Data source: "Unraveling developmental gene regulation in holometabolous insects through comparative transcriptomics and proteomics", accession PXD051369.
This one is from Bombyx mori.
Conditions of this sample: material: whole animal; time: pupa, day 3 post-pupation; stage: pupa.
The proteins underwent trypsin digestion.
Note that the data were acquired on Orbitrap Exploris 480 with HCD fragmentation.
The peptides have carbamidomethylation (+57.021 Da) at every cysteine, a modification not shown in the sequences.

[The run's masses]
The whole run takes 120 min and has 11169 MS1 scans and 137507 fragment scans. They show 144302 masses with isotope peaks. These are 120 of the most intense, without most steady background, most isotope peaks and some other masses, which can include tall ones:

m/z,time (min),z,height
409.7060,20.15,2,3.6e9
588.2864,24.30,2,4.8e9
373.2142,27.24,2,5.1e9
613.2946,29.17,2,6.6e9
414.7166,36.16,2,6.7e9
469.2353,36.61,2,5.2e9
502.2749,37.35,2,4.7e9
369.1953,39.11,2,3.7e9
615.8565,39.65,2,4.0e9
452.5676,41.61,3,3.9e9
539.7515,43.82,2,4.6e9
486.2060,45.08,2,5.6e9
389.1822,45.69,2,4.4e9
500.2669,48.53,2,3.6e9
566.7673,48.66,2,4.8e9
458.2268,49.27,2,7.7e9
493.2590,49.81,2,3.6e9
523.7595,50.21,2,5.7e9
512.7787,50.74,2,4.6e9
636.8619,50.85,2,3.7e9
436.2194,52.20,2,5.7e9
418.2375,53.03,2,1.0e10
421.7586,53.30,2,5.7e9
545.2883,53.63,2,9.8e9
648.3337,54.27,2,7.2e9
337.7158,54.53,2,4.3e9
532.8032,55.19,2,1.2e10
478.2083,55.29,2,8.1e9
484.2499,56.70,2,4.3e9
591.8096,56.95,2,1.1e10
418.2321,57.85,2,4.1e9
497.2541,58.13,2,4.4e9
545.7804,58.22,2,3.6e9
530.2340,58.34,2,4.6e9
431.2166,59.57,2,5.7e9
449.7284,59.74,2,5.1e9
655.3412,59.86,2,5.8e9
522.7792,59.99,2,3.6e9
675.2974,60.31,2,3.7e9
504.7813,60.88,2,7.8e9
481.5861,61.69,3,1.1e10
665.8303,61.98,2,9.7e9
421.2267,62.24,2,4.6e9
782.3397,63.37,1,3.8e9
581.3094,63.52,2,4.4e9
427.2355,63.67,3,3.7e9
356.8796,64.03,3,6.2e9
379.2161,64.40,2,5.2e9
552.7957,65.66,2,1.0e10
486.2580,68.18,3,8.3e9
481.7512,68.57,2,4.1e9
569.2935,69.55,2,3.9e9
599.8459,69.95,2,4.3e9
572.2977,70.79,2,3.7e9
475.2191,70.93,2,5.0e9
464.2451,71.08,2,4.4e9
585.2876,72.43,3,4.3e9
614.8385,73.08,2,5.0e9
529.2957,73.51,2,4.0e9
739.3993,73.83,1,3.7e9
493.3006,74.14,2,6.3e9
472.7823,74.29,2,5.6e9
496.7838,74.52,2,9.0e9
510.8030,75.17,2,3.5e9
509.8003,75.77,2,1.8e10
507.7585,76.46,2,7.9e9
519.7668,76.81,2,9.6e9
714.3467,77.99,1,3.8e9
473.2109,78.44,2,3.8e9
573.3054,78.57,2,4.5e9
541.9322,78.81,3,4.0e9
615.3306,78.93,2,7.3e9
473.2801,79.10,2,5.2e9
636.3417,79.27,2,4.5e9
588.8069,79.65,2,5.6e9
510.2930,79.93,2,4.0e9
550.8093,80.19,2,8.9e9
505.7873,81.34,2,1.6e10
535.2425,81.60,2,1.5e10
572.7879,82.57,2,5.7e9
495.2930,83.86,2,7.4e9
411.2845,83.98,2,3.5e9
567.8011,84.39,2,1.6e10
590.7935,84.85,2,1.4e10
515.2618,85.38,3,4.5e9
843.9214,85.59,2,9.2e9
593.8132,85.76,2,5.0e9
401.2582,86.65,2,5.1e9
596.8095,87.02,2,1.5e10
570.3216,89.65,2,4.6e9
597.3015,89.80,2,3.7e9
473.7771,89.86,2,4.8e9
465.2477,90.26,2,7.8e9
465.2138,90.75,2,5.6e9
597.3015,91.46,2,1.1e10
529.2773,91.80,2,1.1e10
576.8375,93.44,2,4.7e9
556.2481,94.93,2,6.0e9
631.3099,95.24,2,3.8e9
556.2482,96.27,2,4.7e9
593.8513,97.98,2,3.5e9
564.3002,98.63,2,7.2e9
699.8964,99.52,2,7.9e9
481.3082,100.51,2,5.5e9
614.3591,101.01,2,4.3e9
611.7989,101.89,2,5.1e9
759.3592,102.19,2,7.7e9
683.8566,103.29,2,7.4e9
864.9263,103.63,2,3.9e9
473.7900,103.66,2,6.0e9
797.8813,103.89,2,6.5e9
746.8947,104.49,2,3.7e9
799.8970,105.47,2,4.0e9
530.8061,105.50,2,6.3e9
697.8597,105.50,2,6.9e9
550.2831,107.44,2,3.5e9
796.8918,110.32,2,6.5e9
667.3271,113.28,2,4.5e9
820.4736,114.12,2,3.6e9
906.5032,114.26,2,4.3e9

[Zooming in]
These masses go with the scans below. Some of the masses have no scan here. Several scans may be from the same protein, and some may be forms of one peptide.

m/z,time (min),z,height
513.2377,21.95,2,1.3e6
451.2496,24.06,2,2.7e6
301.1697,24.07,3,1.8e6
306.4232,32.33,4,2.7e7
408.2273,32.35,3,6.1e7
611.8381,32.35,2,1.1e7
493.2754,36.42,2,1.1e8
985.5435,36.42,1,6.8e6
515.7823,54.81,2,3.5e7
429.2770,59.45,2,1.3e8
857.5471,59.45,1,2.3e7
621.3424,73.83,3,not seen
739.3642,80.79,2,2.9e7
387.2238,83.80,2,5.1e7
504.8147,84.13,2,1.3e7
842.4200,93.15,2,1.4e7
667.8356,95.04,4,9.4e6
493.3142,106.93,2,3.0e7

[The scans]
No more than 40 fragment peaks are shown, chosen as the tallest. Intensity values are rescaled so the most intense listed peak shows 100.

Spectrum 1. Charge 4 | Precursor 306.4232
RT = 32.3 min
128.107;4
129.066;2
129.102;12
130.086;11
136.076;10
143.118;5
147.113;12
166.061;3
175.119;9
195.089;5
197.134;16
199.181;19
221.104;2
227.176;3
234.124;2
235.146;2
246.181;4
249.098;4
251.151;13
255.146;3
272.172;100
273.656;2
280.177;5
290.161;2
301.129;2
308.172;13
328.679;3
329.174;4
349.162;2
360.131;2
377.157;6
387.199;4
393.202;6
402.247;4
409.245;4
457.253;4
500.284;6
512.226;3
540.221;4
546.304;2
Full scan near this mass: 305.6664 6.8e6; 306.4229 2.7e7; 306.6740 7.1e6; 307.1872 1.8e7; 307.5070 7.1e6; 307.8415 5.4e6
Annotated peaks:
- y1, 147.113
- y2, 246.181
- y3, 409.245
- y4, 546.304
- y4^2+, 273.656
- b2, 251.151
- b3, 308.172
- y1-H2O, 129.102
- y1-NH3, 130.086
- y5-NH3^2+, 329.174
- y6-NH3^2+, 393.202
- b3-H2O, 290.161
- a3, 280.177
- Y immonium, 136.076
Assignment: LHGLQQHYVK
Estimated probability: 0.99
Source protein: RNA helicase (A0A8R1WLU6)

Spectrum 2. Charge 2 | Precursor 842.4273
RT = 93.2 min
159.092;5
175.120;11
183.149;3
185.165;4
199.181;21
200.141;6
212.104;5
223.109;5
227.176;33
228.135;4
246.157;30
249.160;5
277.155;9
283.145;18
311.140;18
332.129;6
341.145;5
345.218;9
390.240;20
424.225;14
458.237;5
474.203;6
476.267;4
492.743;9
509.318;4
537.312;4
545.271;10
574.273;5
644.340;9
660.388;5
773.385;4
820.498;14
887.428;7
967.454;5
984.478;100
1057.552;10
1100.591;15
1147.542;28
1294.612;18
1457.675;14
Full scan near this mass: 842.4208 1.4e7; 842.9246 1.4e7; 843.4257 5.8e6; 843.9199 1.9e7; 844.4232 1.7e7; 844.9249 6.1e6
Annotated peaks:
- y1, 175.120
- y2, 246.157
- y4, 458.237
- y5, 545.271
- y6, 644.340
- y7, 773.385
- y8, 887.428
- y9, 984.478
- y9^2+, 492.743
- y10, 1147.542
- y10^2+, 574.273
- y11, 1294.612
- y12, 1457.675
- b2, 227.176
- b3, 390.240
- b4, 537.312
- y9-NH3, 967.454
- a2, 199.181
- a4, 509.318
- int PN, 212.104
- int LY-CO, 249.160
- int LY, 277.155
- int YF-CO, 283.145
- int YF, 311.140
- int PNE, 341.145
- int LYF, 424.225
- int YFY, 474.203
Assignment: ILYFYPNEVSPDAR
Estimated probability: 0.99
Source protein: Vacuolar fusion protein CCZ1-like protein (A0A8R2AKZ4)

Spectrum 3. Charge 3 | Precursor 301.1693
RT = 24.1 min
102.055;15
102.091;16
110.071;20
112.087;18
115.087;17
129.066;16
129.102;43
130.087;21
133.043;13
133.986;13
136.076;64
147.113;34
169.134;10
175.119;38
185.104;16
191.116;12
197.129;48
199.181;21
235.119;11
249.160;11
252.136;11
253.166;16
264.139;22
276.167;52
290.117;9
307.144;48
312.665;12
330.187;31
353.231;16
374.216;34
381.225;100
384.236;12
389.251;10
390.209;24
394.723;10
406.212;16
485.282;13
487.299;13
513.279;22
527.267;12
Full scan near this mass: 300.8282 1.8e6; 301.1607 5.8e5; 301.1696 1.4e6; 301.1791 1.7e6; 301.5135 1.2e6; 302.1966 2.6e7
Annotated peaks:
- y1, 147.113
- y2, 307.144
- y3, 406.212
- y4^2+, 252.136
- y5^2+, 330.187
- y1-H2O, 129.102
- y1-NH3, 130.087
- y2-NH3, 290.117
- b3-H2O, 381.225
- b3-H2O^2+, 191.116
- a1, 102.055
- int RPV, 353.231
- R-NH3 immonium, 112.087
- C(cam) immonium, 133.043
Assignment: EIRPVCK
Estimated probability: 0.99
Source protein: RNA helicase (A0A8R1WLU6)

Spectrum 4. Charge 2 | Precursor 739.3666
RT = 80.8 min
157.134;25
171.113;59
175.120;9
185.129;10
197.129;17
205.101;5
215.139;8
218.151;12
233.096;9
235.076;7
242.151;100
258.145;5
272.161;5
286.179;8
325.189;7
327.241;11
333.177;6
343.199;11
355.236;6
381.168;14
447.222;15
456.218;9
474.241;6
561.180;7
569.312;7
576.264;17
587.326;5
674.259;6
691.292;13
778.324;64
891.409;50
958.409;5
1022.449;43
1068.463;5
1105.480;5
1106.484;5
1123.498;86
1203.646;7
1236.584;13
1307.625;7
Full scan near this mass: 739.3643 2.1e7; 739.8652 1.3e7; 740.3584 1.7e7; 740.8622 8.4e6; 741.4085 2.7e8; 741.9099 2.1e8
Annotated peaks:
- y2, 218.151
- y3, 333.177
- y4, 447.222
- y5, 576.264
- y6, 691.292
- y7, 778.324
- y8, 891.409
- y9, 1022.449
- y10, 1123.498
- y11, 1236.584
- y12, 1307.625
- b2, 171.113
- b3, 242.151
- b4, 355.236
- b6, 587.326
- y6-NH3, 674.259
- y10-H2O, 1105.480
- b6-H2O, 569.312
- a4, 327.241
- int LA-CO, 157.134
- int LA, 185.129
- int IT-H2O, 197.129
- int TM-CO, 205.101
- int IT, 215.139
- int TM, 233.096
- int AIT, 286.179
- y10-H2O iso1, 1106.484
Assignment: GLAITMISDENDAK
Estimated probability: 0.99
Source protein: RNA helicase (A0A8R1WLU6)

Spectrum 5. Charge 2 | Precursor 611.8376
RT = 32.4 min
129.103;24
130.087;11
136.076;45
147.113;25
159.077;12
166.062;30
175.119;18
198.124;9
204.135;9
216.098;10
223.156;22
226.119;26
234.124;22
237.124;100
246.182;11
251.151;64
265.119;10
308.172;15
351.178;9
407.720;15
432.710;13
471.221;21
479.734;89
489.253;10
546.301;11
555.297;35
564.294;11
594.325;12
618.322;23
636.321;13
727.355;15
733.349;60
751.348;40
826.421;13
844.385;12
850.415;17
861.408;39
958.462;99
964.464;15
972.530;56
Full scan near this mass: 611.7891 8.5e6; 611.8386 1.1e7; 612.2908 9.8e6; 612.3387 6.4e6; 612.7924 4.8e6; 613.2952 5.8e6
Same neutral mass as scan 1, at another charge and at about the same time. The peaks in common include that scan's b2, b3, y1, y2 and y4.
Annotated peaks:
- y1, 147.113
- y2, 246.182
- y4, 546.301
- y8, 972.530
- y9^2+, 555.297
- b2, 251.151
- b3, 308.172
- b7^2+, 407.720
- b8^2+, 489.253
- y1-H2O, 129.103
- y1-NH3, 130.087
- a2, 223.156
- Y immonium, 136.076
Assignment: LHGLQQHYVK
Estimated probability: 0.99
Source protein: RNA helicase (A0A8R1WLU6)
Probable second peptide in the scan: TYPQDQESVR [z=2] - y1 175.119, b2 265.119, y5 618.322, y6 733.349, y7 861.408, y8 958.462

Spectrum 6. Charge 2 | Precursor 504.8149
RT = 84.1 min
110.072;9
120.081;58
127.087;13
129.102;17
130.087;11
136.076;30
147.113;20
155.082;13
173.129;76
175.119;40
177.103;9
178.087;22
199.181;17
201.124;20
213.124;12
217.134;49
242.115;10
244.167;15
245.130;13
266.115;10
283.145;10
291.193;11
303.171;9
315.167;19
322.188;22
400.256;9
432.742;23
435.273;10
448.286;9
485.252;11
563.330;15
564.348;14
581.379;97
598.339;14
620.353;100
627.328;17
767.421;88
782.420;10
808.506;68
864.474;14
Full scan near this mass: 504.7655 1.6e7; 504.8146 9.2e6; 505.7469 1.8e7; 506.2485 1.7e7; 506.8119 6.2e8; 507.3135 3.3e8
Annotated peaks:
- y1, 175.119
- y5, 581.379
- y5^2+, 291.193
- y8, 808.506
- b2, 201.124
- b4, 315.167
- y5-NH3, 564.348
- a2, 173.129
Assignment: SLGGIPPLVR
Estimated probability: 0.90
Source protein: Catenin delta-2 (A0A8R2C6F8)

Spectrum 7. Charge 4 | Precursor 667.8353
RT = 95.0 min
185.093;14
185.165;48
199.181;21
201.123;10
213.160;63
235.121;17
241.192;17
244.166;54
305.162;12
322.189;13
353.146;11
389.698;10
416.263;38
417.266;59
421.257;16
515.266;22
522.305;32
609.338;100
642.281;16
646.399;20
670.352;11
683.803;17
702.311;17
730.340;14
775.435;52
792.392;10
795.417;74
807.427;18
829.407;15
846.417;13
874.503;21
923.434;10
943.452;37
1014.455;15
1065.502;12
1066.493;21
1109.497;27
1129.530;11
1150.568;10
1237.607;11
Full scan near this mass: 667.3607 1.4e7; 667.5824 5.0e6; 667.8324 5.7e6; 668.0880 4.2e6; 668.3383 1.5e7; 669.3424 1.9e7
Annotated peaks:
- y2, 322.189
- y3, 421.257
- y4, 522.305
- y5, 609.338
- y6, 795.417
- b2, 213.160
- b12^2+, 670.352
- y2-NH3, 305.162
- y6-NH3^2+, 389.698
- b16-H2O^2+, 846.417
- a2, 185.165
- int PHSGWH, 702.311
Assignment: VIIPHSGWHPTNPGDTYWSTVFR selected as M+1
Estimated probability: 0.90
Source protein: Catenin delta-2 (A0A8R2C6F8)

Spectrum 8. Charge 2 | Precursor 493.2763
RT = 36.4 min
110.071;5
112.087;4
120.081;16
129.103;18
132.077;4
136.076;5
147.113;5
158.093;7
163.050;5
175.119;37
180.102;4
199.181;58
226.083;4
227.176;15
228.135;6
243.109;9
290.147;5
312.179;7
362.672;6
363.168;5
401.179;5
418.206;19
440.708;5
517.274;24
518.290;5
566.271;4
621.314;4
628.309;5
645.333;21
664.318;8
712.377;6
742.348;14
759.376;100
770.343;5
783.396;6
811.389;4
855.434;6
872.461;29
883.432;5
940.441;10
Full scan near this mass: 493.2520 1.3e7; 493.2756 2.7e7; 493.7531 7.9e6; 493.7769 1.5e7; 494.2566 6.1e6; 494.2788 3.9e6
Annotated peaks:
- y1, 175.119
- y2, 290.147
- y3, 418.206
- y4, 517.274
- y5, 645.333
- y6, 759.376
- y7, 872.461
- b2, 227.176
- y1-NH3, 158.093
- y3-NH3, 401.179
- y5-NH3, 628.309
- y6-NH3, 742.348
- y7-NH3, 855.434
- a2, 199.181
- int LN, 228.135
- int NQ, 243.109
- R-NH3 immonium, 112.087
Assignment: ILNQVQDR
Estimated probability: 0.99
Source protein: RNA helicase (A0A8R1WLU6)

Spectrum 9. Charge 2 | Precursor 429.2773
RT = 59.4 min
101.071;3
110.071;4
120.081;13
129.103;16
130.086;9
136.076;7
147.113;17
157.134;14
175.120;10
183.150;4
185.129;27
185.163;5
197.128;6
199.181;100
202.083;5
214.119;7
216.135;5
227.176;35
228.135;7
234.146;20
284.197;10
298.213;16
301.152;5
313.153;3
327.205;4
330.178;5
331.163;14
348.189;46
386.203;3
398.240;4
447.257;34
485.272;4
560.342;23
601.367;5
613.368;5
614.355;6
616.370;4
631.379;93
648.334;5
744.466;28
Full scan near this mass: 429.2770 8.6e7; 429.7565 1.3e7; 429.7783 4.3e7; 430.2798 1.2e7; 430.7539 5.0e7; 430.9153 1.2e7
Annotated peaks:
- y1, 147.113
- y2, 234.146
- y3, 348.189
- y4, 447.257
- y5, 560.342
- y6, 631.379
- y7, 744.466
- b2, 227.176
- b3, 298.213
- y1-H2O, 129.103
- y1-NH3, 130.086
- y2-H2O, 216.135
- y3-H2O, 330.178
- y3-NH3, 331.163
- y6-H2O, 613.368
- y6-NH3, 614.355
- a2, 199.181
- int LA-CO, 157.134
- int LA, 185.129
- int NS, 202.083
- int VN, 214.119
- int ALV, 284.197
- int VNS, 301.152
- int LVN, 327.205
- int ALVN, 398.240
Assignment: ILALVNSK
Estimated probability: 0.99
Source protein: RNA helicase (A0A8R1WLU6)

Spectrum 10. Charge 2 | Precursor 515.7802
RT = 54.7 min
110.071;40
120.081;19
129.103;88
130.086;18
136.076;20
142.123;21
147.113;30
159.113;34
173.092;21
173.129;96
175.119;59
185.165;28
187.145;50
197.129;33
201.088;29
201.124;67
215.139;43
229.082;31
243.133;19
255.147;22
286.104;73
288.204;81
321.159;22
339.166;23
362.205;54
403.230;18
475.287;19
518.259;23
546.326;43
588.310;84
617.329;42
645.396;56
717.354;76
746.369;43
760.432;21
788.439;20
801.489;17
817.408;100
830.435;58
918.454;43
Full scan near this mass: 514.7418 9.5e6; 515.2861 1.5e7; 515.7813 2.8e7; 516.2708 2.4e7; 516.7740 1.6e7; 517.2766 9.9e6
Annotated peaks:
- y1, 175.119
- y3, 403.230
- y6, 588.310
- y7, 717.354
- y8, 830.435
- b2, 201.124
- a2, 173.129
Assignment: SLLEAGGVER
Estimated probability: 0.90
Source protein: Catenin delta-2 (A0A8R2C6F8)
Probable second peptide in the scan: LTAEVDDLR [z=2] - b2 215.139, y2 288.204, y4 518.259, y5 617.329, y6 746.369, y7 817.408, y8 918.454

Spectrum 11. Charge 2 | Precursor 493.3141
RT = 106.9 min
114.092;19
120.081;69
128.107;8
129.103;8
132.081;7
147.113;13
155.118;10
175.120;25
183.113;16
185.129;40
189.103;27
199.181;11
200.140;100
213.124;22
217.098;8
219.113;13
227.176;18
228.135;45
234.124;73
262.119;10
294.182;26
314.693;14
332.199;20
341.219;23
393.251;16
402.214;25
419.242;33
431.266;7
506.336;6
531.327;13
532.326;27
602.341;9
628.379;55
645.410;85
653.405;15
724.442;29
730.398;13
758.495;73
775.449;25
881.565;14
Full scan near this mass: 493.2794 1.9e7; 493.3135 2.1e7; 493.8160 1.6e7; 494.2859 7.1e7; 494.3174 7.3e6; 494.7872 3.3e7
Annotated peaks:
- y1, 175.120
- y3, 419.242
- y4, 532.326
- y5, 645.410
- y6, 758.495
- b2, 228.135
- b3, 341.219
- y3-NH3, 402.214
- y5-NH3, 628.379
- y5-NH3^2+, 314.693
- a2, 200.140
- int LI-CO, 199.181
- int LI, 227.176
- F immonium, 120.081
Assignment: NLILIPFR
Estimated probability: 0.80
Alternatives: another sequence or form (0.20)

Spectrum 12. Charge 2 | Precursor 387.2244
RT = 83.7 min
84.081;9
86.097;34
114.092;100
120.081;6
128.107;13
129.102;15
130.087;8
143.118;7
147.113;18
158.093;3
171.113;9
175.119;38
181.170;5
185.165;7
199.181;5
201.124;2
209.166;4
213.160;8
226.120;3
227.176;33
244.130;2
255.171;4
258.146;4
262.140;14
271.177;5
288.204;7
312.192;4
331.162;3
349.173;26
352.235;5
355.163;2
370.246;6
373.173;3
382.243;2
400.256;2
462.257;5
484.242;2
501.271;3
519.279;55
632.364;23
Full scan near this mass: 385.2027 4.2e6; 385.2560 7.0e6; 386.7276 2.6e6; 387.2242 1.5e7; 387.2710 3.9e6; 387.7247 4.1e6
Annotated peaks: nothing assigned
Assignment: unknown

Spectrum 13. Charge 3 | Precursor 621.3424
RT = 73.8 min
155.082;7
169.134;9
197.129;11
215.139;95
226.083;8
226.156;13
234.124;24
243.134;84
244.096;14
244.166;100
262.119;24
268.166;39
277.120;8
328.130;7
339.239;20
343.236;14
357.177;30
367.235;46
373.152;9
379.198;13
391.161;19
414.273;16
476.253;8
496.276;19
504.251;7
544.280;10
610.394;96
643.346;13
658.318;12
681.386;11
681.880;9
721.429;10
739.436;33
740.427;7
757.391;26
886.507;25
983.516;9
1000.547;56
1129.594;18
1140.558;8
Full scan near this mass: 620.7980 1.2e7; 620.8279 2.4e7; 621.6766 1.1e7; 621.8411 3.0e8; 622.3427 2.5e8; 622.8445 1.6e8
Annotated peaks: nothing assigned
Assignment: not identified
A peptide near this m/z would explain some peaks: IENFEPVAVPK [z=2] - b2 243.134, y2 244.166, y3 343.236, b3 357.177, y4 414.273, y6 610.394, y7 739.436, y8 886.507, y9 1000.547, y10 1129.594

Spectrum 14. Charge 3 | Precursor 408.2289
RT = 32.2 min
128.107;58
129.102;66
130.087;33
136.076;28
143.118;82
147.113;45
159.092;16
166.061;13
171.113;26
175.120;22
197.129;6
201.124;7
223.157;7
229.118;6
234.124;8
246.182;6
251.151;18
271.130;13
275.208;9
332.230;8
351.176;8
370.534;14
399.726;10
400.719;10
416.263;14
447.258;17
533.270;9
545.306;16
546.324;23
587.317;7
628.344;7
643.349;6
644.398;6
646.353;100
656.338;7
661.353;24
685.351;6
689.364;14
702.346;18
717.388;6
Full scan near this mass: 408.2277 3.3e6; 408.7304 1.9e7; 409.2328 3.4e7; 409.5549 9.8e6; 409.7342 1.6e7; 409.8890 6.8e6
Same neutral mass as scan 1, in a different charge state and at about the same time. Shared peaks include that scan's b2, y1 and y2.
Annotated peaks:
- y1, 147.113
- y2, 246.182
- y9^3+, 370.534
- b2, 251.151
- y1-H2O, 129.102
- y1-NH3, 130.087
- a2, 223.157
- Y immonium, 136.076
Assignment: LHGLQQHYVK
Estimated probability: 0.90
Source protein: RNA helicase (A0A8R1WLU6)

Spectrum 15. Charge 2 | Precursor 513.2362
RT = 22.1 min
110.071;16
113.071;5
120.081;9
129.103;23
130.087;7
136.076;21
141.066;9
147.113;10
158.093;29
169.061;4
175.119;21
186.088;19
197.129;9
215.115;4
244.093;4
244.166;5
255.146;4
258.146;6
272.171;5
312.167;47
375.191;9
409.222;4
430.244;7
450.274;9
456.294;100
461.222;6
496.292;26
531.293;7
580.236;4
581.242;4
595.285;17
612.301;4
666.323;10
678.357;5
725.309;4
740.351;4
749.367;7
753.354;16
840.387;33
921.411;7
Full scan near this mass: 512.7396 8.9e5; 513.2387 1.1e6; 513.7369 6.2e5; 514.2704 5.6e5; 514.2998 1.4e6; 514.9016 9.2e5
Annotated peaks:
- y1, 175.119
- y3, 409.222
- y5, 595.285
- y6, 666.323
- y7, 753.354
- y8, 840.387
- b2, 186.088
- b2-NH3, 169.061
- a2, 158.093
- Y immonium, 136.076
Assignment: NASSAGEYAR
Estimated probability: 0.99
Source protein: Catenin delta-2 (A0A8R2C6F8)

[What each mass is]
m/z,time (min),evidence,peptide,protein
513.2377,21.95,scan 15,NASSAGEYAR,Catenin delta-2 (A0A8R2C6F8)
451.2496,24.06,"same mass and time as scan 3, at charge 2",EIRPVCK,RNA helicase (A0A8R1WLU6)
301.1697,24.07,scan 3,EIRPVCK,RNA helicase (A0A8R1WLU6)
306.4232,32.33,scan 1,LHGLQQHYVK,RNA helicase (A0A8R1WLU6)
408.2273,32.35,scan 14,LHGLQQHYVK,RNA helicase (A0A8R1WLU6)
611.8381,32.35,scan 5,LHGLQQHYVK,RNA helicase (A0A8R1WLU6)
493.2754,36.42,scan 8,ILNQVQDR,RNA helicase (A0A8R1WLU6)
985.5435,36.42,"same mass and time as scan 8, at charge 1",ILNQVQDR,RNA helicase (A0A8R1WLU6)
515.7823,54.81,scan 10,SLLEAGGVER,Catenin delta-2 (A0A8R2C6F8)
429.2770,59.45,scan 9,ILALVNSK,RNA helicase (A0A8R1WLU6)
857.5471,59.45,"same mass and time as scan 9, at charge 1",ILALVNSK,RNA helicase (A0A8R1WLU6)
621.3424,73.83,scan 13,not assigned,-
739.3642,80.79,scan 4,GLAITMISDENDAK,RNA helicase (A0A8R1WLU6)
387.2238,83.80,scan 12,not assigned,-
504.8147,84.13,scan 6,SLGGIPPLVR,Catenin delta-2 (A0A8R2C6F8)
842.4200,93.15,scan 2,ILYFYPNEVSPDAR,Vacuolar fusion protein CCZ1-like protein (A0A8R2AKZ4)
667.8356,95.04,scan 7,VIIPHSGWHPTNPGDTYWSTVFR selected as M+1,Catenin delta-2 (A0A8R2C6F8)
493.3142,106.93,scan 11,NLILIPFR (uncertain),-

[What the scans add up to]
- Scans 1, 3, 4, 5, 8, 9 and 14: 5 peptides of RNA helicase (A0A8R1WLU6). These scans cover residues 174-181, 232-238, 257-266 and 383-404 of its 425 residues.
- Scans 6, 7, 10 and 15: 4 peptides of Catenin delta-2 (A0A8R2C6F8). These scans cover residues 313-322, 409-431, 439-448 and 717-726 of its 872 residues.